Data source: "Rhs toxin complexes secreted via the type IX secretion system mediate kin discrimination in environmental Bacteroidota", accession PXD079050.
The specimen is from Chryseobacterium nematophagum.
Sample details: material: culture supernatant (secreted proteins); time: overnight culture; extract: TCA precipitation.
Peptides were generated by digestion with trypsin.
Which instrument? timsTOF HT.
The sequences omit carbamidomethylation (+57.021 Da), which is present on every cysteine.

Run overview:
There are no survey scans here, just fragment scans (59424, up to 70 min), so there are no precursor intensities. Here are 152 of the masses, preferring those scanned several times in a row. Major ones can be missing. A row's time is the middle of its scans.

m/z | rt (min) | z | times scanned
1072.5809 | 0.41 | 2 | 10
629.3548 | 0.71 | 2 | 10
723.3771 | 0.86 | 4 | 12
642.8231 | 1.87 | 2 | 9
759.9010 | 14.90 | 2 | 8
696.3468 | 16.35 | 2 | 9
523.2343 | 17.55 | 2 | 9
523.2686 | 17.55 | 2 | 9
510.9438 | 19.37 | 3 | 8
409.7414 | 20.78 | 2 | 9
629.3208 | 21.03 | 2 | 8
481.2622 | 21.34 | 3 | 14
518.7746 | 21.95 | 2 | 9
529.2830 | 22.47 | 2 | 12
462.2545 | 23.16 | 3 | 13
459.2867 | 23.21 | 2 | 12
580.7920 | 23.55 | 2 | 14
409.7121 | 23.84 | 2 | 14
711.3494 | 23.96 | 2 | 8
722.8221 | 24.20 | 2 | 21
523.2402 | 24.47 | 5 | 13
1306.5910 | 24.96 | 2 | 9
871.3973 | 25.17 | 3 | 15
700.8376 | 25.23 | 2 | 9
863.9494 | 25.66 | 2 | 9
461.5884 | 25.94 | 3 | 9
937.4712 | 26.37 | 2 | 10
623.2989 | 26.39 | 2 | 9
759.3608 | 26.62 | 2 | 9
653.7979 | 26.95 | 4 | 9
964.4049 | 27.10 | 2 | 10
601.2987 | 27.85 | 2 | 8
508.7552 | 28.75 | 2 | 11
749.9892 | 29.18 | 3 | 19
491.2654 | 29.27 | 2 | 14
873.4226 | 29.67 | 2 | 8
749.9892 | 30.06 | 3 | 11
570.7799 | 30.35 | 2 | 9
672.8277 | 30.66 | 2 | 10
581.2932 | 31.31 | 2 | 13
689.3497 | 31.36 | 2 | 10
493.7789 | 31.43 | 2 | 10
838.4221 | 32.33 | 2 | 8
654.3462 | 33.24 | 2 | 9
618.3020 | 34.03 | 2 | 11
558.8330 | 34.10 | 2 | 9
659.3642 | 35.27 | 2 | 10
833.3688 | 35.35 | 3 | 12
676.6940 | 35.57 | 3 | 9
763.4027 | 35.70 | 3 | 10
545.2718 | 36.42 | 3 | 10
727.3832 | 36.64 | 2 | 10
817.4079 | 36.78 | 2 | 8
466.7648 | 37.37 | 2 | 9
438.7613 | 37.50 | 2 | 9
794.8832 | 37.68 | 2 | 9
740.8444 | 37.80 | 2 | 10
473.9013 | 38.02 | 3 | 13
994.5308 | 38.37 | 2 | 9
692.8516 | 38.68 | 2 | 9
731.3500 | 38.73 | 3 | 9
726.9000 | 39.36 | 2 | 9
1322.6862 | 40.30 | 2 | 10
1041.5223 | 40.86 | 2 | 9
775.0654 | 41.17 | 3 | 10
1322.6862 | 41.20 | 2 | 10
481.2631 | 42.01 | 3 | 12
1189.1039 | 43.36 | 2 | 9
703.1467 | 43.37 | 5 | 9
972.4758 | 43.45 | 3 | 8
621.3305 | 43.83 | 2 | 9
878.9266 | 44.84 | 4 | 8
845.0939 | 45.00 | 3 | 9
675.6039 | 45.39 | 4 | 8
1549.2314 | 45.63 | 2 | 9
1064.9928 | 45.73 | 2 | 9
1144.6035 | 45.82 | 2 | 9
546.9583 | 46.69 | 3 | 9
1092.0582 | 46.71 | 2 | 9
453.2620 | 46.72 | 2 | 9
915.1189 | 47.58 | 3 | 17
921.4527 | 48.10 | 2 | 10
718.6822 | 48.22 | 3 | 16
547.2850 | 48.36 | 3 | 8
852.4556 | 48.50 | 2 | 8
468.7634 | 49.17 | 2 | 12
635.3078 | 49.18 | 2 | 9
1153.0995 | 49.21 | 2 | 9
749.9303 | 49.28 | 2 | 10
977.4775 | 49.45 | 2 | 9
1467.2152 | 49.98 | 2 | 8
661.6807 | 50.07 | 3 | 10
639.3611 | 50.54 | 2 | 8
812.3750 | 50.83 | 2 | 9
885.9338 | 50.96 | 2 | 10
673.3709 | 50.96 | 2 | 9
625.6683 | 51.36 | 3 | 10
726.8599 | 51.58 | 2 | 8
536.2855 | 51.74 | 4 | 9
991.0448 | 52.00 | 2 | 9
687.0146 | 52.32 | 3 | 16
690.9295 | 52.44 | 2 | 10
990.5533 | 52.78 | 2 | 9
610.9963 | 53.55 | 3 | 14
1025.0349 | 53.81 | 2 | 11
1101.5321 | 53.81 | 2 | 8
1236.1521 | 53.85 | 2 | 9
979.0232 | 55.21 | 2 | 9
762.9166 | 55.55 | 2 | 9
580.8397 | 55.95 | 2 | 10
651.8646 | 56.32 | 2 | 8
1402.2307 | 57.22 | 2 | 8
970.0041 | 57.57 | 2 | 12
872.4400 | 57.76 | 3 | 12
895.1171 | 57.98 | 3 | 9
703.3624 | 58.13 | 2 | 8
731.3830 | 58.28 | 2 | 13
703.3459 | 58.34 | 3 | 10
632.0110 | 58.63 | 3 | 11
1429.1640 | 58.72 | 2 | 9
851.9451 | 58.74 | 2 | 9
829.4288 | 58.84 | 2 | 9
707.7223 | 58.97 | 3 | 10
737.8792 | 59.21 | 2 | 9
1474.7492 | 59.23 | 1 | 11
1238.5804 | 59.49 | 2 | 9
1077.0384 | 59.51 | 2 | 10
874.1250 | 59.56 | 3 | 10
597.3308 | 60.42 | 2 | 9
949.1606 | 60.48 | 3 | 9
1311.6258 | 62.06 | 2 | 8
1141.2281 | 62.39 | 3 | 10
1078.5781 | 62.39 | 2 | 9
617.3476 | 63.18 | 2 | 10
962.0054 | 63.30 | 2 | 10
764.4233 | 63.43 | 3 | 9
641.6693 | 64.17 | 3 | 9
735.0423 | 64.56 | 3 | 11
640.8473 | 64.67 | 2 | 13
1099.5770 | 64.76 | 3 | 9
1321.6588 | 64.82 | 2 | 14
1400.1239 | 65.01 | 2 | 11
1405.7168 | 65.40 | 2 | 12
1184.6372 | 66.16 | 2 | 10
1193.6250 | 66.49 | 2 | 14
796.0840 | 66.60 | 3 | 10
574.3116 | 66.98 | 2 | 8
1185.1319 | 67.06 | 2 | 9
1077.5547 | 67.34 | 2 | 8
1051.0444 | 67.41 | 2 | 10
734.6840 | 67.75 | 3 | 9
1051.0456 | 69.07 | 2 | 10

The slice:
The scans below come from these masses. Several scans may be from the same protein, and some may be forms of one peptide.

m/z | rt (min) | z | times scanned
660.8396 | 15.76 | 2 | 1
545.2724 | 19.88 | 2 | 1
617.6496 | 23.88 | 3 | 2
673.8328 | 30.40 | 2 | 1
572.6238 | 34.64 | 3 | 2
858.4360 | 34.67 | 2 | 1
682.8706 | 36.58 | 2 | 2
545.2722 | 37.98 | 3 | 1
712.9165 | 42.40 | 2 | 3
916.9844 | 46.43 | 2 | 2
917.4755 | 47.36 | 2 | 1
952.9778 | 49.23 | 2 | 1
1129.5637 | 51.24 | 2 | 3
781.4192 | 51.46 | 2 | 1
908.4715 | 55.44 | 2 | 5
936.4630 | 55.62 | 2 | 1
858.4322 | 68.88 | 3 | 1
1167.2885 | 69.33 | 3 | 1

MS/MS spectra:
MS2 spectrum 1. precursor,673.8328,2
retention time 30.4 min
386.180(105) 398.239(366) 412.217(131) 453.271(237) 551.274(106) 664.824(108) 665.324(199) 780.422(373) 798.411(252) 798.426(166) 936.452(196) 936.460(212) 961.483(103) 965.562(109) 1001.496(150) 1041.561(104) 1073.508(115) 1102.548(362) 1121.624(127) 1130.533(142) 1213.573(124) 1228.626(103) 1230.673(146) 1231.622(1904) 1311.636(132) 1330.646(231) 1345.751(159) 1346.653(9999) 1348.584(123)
Peaks accounted for:
  798.411 y6
  961.483 y7
  1231.622 y9
  386.180 b3
  664.824 precursor-H2O++
  665.324 precursor-NH3++
  1346.653 precursor
Suggested sequence: DNRYPYISYR
Estimated probability: 0.90

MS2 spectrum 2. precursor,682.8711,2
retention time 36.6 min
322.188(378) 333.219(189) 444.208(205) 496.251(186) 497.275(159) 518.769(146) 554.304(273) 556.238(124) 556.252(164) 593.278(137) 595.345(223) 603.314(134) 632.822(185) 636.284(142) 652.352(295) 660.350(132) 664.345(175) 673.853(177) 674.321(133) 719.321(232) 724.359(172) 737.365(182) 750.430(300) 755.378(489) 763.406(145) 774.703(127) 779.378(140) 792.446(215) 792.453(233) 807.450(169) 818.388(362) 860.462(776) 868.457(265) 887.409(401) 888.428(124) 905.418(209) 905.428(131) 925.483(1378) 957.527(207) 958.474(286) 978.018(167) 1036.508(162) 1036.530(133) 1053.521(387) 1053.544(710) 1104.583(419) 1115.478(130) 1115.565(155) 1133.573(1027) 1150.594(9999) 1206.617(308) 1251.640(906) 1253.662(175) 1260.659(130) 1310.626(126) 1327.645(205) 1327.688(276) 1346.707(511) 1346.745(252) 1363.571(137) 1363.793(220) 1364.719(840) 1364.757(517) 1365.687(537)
Peaks accounted for:
  333.219 y3
  595.345 y5
  755.378 y6
  868.457 y7
  925.483 y8
  1053.544 y9
  1150.594 y10
  1251.640 y11
  497.275 b5
  737.365 y6-H2O
  1036.508 y9-NH3
  518.769 y9-NH3++
  1133.573 y10-NH3
  673.853 precursor-H2O++
  1364.719 precursor
  556.252 int PQGLC
  719.321 int PQGLCY
Suggested sequence: ITPQGLCYVSVK
Estimated probability: 0.99

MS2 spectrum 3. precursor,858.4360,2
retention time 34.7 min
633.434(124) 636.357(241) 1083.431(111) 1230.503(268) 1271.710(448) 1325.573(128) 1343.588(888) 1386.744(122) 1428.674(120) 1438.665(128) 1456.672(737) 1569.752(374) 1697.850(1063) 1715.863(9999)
Peaks accounted for:
  633.434 y5
  1271.710 y10
  636.357 y10++
  1386.744 y11
  1083.431 b9
  1230.503 b10
  1343.588 b11
  1456.672 b12
  1569.752 b13
  1325.573 b11-H2O
  1438.665 b12-H2O
  1428.674 a12
  1715.863 precursor
Suggested sequence: EAEDHTERDFLILK
Estimated probability: 0.99

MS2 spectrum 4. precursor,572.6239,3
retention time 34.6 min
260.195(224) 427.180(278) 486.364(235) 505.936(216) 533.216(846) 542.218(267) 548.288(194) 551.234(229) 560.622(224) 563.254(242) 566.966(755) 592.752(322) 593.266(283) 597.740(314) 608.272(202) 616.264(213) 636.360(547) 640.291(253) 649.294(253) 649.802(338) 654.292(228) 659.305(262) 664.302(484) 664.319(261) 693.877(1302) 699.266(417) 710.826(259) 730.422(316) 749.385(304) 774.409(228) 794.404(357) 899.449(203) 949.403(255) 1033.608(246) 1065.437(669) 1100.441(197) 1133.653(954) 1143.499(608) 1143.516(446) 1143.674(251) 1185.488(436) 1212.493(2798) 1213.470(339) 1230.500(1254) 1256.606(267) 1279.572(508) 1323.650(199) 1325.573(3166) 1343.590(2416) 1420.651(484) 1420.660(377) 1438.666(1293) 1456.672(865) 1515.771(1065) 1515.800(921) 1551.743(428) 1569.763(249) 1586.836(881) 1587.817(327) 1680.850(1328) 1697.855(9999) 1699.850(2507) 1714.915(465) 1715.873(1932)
Same neutral mass as scan 3, at another charge and at about the same time. The peaks in common include that scan's b10, b11, b12, b13 and y10++.
Peaks accounted for:
  260.195 y2
  486.364 y4
  1033.608 y8
  636.360 y10++
  693.877 y11++
  1515.771 y12
  505.936 y12+++
  1586.836 y13
  542.218 b9++
  1230.500 b10
  1343.590 b11
  1456.672 b12
  1569.763 b13
  749.385 y12-H2O++
  1065.437 b9-H2O
  533.216 b9-H2O++
  1212.493 b10-H2O
  1213.470 b10-NH3
  1325.573 b11-H2O
  1438.666 b12-H2O
  1551.743 b13-H2O
  1715.873 precursor
Suggested sequence: EAEDHTERDFLILK
Estimated probability: 0.99

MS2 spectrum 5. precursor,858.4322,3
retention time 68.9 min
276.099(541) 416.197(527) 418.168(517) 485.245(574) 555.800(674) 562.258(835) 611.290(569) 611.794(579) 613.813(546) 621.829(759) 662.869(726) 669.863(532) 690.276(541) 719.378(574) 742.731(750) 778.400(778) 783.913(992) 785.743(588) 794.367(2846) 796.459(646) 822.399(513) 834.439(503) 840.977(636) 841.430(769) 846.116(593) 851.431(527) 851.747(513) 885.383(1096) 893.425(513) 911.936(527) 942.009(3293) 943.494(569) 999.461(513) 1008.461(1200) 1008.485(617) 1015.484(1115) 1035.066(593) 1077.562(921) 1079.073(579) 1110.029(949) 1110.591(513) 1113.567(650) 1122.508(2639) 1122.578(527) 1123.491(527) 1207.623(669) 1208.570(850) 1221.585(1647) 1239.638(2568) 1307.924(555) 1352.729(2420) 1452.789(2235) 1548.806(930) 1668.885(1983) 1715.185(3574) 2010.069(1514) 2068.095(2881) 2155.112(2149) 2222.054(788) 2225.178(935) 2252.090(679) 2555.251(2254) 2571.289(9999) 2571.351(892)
Peaks accounted for:
  794.367 y6
  893.425 y7
  1008.461 y8
  1122.508 y9
  1221.585 y10
  611.290 y10++
  1110.029 y19++
  796.459 b8
  1110.591 b10
  555.800 b10++
  1239.638 b11
  1352.729 b12
  2252.090 b20
  1548.806 b14-NH3
  611.794 y10++ isotope
Suggested sequence: IIKPADSAWQEIVNDVDEEVFR
Estimated probability: 0.90

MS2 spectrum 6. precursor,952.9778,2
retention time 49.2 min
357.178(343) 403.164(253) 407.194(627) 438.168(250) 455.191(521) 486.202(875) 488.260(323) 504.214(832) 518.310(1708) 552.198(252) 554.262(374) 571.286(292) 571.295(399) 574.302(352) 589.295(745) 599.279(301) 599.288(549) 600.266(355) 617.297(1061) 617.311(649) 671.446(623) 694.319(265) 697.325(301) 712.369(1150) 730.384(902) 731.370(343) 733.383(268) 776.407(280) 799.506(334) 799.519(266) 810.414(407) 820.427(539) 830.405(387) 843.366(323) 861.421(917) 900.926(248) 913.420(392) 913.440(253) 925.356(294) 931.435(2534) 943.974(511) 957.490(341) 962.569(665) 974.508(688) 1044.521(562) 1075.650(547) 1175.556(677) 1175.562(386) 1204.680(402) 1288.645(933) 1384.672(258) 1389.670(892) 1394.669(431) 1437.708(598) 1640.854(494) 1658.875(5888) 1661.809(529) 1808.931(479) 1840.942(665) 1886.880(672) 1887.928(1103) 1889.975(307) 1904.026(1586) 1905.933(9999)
Peaks accounted for:
  671.446 y6
  799.506 y7
  962.569 y8
  1075.650 y9
  1658.875 y14
  1640.854 y14-H2O
  943.974 precursor-H2O++
Suggested sequence: DMPNNEELYQANLLLK
Estimated probability: 0.90

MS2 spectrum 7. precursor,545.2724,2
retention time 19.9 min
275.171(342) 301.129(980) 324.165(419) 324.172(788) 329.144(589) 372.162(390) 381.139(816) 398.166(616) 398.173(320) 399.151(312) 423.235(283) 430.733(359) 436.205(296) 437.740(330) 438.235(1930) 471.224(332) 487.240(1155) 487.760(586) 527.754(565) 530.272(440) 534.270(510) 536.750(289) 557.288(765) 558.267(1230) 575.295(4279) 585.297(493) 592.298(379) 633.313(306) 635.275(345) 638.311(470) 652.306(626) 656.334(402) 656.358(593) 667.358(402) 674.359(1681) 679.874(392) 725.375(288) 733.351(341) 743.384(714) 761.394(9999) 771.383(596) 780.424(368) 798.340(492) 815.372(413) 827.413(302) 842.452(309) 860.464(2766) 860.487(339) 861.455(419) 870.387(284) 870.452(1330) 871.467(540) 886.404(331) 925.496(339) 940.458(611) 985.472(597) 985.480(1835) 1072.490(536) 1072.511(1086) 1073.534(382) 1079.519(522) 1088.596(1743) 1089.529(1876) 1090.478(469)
Peaks accounted for: nothing assigned
Suggested sequence: none found

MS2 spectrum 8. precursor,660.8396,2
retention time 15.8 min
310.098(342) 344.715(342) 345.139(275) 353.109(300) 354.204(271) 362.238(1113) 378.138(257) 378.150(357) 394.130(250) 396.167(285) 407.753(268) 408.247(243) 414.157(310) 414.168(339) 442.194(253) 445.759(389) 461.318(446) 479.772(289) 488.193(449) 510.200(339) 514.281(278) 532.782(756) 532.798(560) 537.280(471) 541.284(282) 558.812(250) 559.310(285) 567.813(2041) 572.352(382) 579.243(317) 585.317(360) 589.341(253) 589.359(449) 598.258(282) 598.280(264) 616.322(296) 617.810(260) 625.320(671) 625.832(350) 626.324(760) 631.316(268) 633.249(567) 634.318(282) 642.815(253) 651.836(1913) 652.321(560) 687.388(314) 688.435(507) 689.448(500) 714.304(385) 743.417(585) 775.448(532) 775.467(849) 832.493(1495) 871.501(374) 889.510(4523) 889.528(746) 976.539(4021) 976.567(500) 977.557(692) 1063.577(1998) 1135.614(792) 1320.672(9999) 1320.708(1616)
Peaks accounted for:
  362.238 y3
  589.359 y5
  688.435 y6
  775.467 y7
  832.493 y8
  889.510 y9
  976.539 y10
  1063.577 y11
  567.813 y12++
  625.320 y13++
  345.139 b4
  633.249 b8
  572.352 y5-NH3
  871.501 y9-H2O
  479.772 y10-H2O++
  558.812 y12-H2O++
  616.322 y13-H2O++
  414.157 b5-H2O
  714.304 b9-H2O
  651.836 precursor-H2O++
  652.321 precursor-NH3++
  1320.672 precursor
  559.310 y12-H2O++ isotope
Suggested sequence: ADASSGGSVQVSKK
Estimated probability: 0.99

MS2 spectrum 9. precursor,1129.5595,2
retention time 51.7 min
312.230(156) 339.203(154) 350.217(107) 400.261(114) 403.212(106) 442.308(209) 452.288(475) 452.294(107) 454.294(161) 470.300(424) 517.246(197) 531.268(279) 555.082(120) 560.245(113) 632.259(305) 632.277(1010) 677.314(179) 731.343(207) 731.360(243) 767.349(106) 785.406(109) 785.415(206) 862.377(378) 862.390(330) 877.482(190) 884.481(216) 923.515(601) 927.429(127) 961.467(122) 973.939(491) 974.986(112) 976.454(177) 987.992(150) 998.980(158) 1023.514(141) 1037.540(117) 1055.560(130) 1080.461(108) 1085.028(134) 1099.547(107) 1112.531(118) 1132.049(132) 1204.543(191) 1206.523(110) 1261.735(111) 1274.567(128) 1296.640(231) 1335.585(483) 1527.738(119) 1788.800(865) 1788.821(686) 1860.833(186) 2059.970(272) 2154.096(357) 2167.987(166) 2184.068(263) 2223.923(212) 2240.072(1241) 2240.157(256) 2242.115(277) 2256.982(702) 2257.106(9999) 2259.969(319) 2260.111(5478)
Peaks accounted for:
  403.212 y4
  517.246 y5
  632.277 y6
  731.343 y7
  862.377 y8
  961.467 y9
  1204.543 y11
  1335.585 y12
  1788.800 y16
  973.939 y18++
  2059.970 y19
  312.230 b3
  470.300 b5
  923.515 b9
  1527.738 b14
  452.288 b5-H2O
  1037.540 b10-NH3
Suggested sequence: VVISAPENIMNEVMVDNNGGR
Estimated probability: 0.99

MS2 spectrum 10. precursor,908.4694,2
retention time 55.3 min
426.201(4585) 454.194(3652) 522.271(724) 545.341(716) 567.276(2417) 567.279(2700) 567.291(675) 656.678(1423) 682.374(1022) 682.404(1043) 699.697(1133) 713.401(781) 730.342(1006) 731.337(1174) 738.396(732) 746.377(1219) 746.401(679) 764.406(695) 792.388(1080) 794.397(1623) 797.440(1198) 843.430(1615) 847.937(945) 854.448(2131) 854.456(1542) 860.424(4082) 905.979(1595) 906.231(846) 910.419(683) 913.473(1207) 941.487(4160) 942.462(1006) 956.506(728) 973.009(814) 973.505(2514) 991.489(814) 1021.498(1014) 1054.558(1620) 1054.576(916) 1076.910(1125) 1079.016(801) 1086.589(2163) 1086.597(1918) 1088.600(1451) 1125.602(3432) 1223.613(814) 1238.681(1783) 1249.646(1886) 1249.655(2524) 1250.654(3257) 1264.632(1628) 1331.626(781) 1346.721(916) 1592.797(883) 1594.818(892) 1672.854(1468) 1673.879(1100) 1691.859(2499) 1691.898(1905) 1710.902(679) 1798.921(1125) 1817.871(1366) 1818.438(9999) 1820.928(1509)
Peaks accounted for:
  860.424 y7
  973.505 y8
  1086.589 y9
  1249.655 y10
  454.194 b4
  567.276 b5
  730.342 b6
  843.430 b7
  956.506 b8
  426.201 a4
  1250.654 y10 isotope
Suggested sequence: [Gln->pyro-Glu]-QDNILYLIDVNNKDR
Estimated probability: 0.90

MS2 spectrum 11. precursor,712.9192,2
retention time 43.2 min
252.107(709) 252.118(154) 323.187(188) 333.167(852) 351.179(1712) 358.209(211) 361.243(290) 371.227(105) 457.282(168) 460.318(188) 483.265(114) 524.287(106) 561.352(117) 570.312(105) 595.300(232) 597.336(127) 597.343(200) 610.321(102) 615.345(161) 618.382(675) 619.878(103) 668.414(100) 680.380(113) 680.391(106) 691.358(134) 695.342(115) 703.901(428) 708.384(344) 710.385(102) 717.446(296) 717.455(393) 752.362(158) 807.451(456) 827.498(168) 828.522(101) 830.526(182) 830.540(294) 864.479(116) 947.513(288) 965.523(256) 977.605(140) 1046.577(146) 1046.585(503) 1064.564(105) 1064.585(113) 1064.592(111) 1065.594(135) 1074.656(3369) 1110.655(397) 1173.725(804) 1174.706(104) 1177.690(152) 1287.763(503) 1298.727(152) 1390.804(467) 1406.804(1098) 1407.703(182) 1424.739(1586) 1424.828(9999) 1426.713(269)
Peaks accounted for:
  361.243 y3
  460.318 y4
  561.352 y5
  618.382 y6
  717.455 y7
  830.540 y8
  977.605 y9
  1074.656 y10
  1173.725 y11
  1287.763 y12
  252.107 b2
  351.179 b3
  595.300 b5
  708.384 b6
  807.451 b7
  864.479 b8
  965.523 b9
  483.265 b9++
  1064.592 b10
  1177.690 b11
  333.167 b3-H2O
  691.358 b6-NH3
  947.513 b9-H2O
  1046.577 b10-H2O
  524.287 b10-NH3++
  323.187 a3
  680.391 a6
  703.901 precursor-H2O++
  1424.828 precursor
  371.227 int IVGT
  457.282 int VPFI
  1065.594 b10 isotope
Suggested sequence: HNVPFIVGTVLTK
Estimated probability: 0.99

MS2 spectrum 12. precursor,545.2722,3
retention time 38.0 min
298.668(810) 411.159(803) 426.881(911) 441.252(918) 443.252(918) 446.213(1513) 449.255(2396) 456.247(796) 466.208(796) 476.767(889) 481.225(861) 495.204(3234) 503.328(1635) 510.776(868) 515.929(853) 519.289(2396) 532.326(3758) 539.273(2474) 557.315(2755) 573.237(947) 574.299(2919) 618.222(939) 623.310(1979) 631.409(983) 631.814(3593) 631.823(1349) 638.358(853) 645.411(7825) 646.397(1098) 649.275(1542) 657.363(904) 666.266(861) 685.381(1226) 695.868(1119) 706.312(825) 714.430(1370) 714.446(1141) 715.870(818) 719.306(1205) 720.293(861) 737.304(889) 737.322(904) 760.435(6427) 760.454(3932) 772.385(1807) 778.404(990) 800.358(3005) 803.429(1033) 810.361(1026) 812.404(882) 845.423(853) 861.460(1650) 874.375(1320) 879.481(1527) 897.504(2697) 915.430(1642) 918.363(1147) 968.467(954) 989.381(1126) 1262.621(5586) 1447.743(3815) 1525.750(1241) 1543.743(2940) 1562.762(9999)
Peaks accounted for: nothing assigned
Suggested sequence: unassigned

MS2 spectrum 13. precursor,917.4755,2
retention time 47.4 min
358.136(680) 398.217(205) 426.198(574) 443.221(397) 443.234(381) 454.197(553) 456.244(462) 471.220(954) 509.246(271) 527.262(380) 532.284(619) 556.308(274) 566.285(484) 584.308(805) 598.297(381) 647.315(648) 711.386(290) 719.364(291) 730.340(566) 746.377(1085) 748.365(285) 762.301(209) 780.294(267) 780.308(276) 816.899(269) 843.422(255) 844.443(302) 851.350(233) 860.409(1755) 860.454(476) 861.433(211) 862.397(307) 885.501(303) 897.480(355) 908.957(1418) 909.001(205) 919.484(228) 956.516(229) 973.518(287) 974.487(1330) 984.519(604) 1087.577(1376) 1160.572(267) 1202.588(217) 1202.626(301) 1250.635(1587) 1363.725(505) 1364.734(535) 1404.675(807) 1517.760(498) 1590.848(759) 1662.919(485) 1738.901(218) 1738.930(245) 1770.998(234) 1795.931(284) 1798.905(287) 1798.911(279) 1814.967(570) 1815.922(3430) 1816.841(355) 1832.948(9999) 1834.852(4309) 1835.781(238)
Peaks accounted for:
  532.284 y4
  647.315 y5
  746.377 y6
  974.487 y8
  1087.577 y9
  1250.635 y10
  1363.725 y11
  1590.848 y13
  358.136 b3
  471.220 b4
  584.308 b5
  860.454 b7
  844.443 y14-H2O++
  454.197 b4-NH3
  566.285 b5-H2O
  730.340 b6-NH3
  843.422 b7-NH3
  956.516 b8-NH3
  443.221 a4
  556.308 a5
  908.957 precursor-NH3++
  456.244 int DNIL
  1364.734 y11 isotope
Suggested sequence: QDNILYLIDVN[Deamidated]NKDR
Estimated probability: 0.95

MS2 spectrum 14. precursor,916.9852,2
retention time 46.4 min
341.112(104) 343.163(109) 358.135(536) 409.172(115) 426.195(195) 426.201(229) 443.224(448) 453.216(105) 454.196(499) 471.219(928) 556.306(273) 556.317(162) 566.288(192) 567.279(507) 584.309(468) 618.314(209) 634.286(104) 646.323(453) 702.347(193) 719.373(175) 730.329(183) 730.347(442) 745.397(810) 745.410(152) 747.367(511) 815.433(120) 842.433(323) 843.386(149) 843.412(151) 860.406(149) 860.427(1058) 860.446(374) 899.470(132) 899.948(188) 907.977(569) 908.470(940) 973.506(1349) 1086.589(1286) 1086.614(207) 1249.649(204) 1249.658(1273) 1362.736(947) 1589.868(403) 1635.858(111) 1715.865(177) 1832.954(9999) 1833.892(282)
Against scan 13, this peptide measures about 0.98 Da lighter. Recurring here: that scan's b3, b4, b5 and b7. Shifted by that mass: scan 13's y5 to 646.323, y6 to 745.397, y8 to 973.506, y9 to 1086.589, y10 to 1249.658.
Peaks accounted for:
  646.323 y5
  745.397 y6
  860.427 y7
  973.506 y8
  1086.589 y9
  1249.658 y10
  1362.736 y11
  1589.868 y13
  358.135 b3
  471.219 b4
  584.309 b5
  747.367 b6
  860.446 b7
  843.386 y7-NH3
  341.112 b3-NH3
  453.216 b4-H2O
  454.196 b4-NH3
  566.288 b5-H2O
  567.279 b5-NH3
  730.347 b6-NH3
  842.433 b7-H2O
  843.412 b7-NH3
  443.224 a4
  556.306 a5
  719.373 a6
  907.977 precursor-H2O++
  908.470 precursor-NH3++
  1832.954 precursor
  343.163 int DNI
Suggested sequence: QDNILYLIDVNNKDR
Estimated probability: 0.99

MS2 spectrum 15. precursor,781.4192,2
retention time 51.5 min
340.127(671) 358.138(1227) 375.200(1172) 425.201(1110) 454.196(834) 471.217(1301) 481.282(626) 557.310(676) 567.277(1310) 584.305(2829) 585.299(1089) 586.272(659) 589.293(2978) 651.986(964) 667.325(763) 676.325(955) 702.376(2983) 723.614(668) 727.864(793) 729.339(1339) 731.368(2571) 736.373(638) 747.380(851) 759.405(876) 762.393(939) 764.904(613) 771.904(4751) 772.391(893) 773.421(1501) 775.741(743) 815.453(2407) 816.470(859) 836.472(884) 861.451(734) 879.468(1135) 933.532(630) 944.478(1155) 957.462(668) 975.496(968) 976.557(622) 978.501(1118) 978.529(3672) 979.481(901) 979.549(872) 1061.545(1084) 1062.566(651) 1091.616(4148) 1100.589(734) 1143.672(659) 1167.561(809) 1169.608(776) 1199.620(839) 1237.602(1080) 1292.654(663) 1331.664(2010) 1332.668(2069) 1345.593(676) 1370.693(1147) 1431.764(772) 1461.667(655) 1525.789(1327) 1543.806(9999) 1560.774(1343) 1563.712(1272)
Compared with scan 14, the neutral mass is about 271.13 Da lighter. Recurring here: scan 14's b3, b4, b5 and b6. Moved by the same mass: scan 14's y5 to 375.200 (y3 here), y7 to 589.293 (y5 here), y8 to 702.376 (y6 here), y9 to 815.453 (y7 here), y10 to 978.529 (y8 here).
Peaks accounted for:
  375.200 y3
  589.293 y5
  702.376 y6
  815.453 y7
  978.529 y8
  1091.616 y9
  358.138 b3
  471.217 b4
  584.305 b5
  747.380 b6
  340.127 b3-H2O
  454.196 b4-NH3
  567.277 b5-NH3
  1169.608 b10-H2O
Suggested sequence: QDNILYLIDVNNK
Estimated probability: 0.99

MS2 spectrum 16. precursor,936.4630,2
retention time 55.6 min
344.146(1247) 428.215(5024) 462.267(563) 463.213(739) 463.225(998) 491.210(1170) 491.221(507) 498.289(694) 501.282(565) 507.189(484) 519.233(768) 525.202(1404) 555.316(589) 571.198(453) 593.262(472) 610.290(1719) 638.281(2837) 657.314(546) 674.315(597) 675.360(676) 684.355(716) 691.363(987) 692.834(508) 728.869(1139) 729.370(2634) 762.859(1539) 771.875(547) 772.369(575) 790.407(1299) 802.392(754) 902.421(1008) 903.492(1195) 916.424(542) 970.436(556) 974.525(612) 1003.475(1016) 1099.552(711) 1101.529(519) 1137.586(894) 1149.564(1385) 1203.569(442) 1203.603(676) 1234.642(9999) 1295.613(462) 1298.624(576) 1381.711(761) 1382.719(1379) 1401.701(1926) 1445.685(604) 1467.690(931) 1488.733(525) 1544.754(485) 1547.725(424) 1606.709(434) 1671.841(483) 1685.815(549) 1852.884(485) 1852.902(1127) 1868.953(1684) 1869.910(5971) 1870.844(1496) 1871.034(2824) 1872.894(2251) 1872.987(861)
Peaks accounted for:
  462.267 y4
  790.407 y7
  903.492 y8
  974.525 y9
  1137.586 y10
  1234.642 y11
  1381.711 y12
  691.363 y12++
  344.146 b3
  491.210 b4
  638.281 b5
  610.290 a5
  674.315 int PYALND
Suggested sequence: LDDFFPYALNDVTVSR
Estimated probability: 0.99

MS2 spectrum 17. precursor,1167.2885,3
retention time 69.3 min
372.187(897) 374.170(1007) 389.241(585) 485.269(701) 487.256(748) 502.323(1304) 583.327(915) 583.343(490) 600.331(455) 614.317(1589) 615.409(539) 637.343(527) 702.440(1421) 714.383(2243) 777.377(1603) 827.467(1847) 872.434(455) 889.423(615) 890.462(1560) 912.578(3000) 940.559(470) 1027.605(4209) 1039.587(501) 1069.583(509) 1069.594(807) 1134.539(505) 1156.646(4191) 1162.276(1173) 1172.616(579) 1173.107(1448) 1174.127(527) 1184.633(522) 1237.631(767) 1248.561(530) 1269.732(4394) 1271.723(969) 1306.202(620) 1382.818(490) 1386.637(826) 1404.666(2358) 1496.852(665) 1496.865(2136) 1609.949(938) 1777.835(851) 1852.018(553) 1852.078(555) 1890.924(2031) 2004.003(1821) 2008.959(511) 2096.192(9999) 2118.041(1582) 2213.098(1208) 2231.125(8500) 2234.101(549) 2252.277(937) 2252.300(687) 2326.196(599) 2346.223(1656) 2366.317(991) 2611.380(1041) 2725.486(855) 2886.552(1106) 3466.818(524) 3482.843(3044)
Peaks accounted for:
  389.241 y3
  502.323 y4
  615.409 y5
  702.440 y6
  912.578 y8
  1027.605 y9
  1156.646 y10
  1269.732 y11
  1382.818 y12
  1496.852 y13
  1609.949 y14
  1852.078 y16
  2096.192 y18
  2252.277 y20
  2366.317 y21
  2886.552 y25
  372.187 b4
  485.269 b5
  614.317 b6
  777.377 b7
  890.462 b8
  1134.539 b10
  1248.561 b11
  1404.666 b13
  1777.835 b16
  1890.924 b17
  2004.003 b18
  2118.041 b19
  2231.125 b20
  1039.587 y18-H2O++
  1386.637 b13-H2O
  2213.098 b20-H2O
  2326.196 b21-H2O
  374.170 int PFE
  487.256 int PFEI
  714.383 int PFEIIN
Suggested sequence: SNAVLEYLDENGVPFEIINIIEDPLSILEIK
Estimated probability: 0.99

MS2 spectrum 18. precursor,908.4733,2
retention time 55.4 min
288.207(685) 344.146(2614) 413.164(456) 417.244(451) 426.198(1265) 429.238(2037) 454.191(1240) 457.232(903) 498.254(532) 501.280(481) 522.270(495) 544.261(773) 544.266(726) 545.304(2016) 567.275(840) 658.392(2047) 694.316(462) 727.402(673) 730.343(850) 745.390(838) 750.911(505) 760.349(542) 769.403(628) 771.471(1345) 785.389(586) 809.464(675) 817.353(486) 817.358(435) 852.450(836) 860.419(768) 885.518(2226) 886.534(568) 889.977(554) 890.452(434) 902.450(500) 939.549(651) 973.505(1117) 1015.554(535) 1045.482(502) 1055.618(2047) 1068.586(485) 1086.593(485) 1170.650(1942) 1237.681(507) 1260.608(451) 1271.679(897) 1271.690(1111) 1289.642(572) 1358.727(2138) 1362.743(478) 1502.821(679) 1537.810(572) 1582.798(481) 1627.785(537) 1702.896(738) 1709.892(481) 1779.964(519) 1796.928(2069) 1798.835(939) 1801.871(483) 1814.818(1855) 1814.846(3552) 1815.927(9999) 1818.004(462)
Same precursor as scan 10 and at about the same time. The peaks in common include scan 10's b4, b5, b6, y7, y8 and y9.
Peaks accounted for:
  745.390 y6
  860.419 y7
  973.505 y8
  1086.593 y9
  1362.743 y11
  454.191 b4
  567.275 b5
  730.343 b6
  1068.586 y9-H2O
  426.198 a4
  1815.927 precursor
Suggested sequence: [Gln->pyro-Glu]-QDNILYLIDVNNKDR
Estimated probability: 0.90
Another precursor seems to contribute: LDDISTDGLNLIQEIR, 2+, precursor 907.98. Ions: b3 344.146, y3 417.244, b5 544.261, y4 545.304, y6 771.471, b8 817.358, y7 885.518, y9 1055.618, y10 1170.650, y11 1271.690, y12 1358.727

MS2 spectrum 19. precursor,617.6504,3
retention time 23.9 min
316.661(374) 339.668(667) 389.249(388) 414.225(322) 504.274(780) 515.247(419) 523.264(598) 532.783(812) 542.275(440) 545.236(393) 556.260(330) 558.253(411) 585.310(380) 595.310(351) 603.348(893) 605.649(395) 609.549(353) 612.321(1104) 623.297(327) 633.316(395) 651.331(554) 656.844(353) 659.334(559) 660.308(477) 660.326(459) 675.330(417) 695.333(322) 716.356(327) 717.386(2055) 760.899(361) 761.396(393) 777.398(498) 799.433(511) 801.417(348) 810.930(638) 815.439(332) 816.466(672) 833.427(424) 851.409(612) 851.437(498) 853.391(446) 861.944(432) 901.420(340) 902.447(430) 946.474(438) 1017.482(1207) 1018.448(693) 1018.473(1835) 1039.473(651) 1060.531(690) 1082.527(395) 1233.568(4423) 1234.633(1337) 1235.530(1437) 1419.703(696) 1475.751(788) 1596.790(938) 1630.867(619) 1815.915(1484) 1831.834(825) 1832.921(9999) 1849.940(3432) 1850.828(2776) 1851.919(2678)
Peaks accounted for:
  389.249 y3
  504.274 y4
  603.348 y5
  717.386 y6
  816.466 y7
  1060.531 y9
  833.427 y14++
  861.944 y15++
  339.668 b6++
  799.433 y7-NH3
  523.264 b5-H2O
  660.326 b6-H2O
  902.447 b8-H2O
  1017.482 b9-H2O
  1018.448 b9-NH3
Suggested sequence: QGINQHLEDVNVDNKK
Estimated probability: 0.99

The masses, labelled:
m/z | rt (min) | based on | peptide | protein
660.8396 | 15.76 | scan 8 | ADASSGGSVQVSKK | DUF2807 domain-containing protein (A0A3M7LC19)
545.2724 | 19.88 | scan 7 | unknown | -
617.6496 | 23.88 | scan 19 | QGINQHLEDVNVDNKK | Uncharacterized protein (A0A3M7L818)
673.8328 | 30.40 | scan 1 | DNRYPYISYR | Thiol-activated cytolysin (A0A3M7L8Z7)
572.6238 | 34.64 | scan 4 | EAEDHTERDFLILK | Uncharacterized protein (A0A3M7L818)
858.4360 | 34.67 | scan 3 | EAEDHTERDFLILK | Uncharacterized protein (A0A3M7L818)
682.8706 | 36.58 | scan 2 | ITPQGLCYVSVK | Radical SAM protein (A0A3M7L7Y5)
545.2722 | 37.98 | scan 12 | unknown | -
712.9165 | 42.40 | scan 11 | HNVPFIVGTVLTK | Radical SAM protein (A0A3M7L7Y5)
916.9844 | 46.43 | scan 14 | QDNILYLIDVNNKDR | Uncharacterized protein (A0A3M7L818)
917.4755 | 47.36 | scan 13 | QDNILYLIDVN[Deamidated]NKDR | Uncharacterized protein (A0A3M7L818)
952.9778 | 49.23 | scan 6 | DMPNNEELYQANLLLK | Radical SAM protein (A0A3M7L7Y5)
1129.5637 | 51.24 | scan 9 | VVISAPENIMNEVMVDNNGGR | DUF2807 domain-containing protein (A0A3M7LC19)
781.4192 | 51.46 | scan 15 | QDNILYLIDVNNK | Uncharacterized protein (A0A3M7L818)
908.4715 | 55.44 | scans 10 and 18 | [Gln->pyro-Glu]-QDNILYLIDVNNKDR | Uncharacterized protein (A0A3M7L818)
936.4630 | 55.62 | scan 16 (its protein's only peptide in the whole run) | LDDFFPYALNDVTVSR | nadK (rests on one peptide)
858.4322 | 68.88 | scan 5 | IIKPADSAWQEIVNDVDEEVFR | Radical SAM protein (A0A3M7L7Y5)
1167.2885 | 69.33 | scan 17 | SNAVLEYLDENGVPFEIINIIEDPLSILEIK | Arsenate reductase (Glutaredoxin) (A0A3M7TJ90)

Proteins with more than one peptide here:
- Scans 2, 5, 6 and 11: 4 peptides of Radical SAM protein (D1632_17720, A0A3M7L7Y5). These scans cover residues 255-267, 305-320, 327-348 and 367-378 of its 433 residues.
- Scans 3, 4, 10, 13, 14, 15, 18 and 19: 4 peptides of Uncharacterized protein (D1632_15090, A0A3M7L818). These scans cover residues 35-50, 56-69 and 128-142 of its 152 residues.
- Scans 8 and 9: 2 peptides of DUF2807 domain-containing protein (D1632_05045, A0A3M7LC19). These scans cover residues 74-94 and 239-252 of its 271 residues.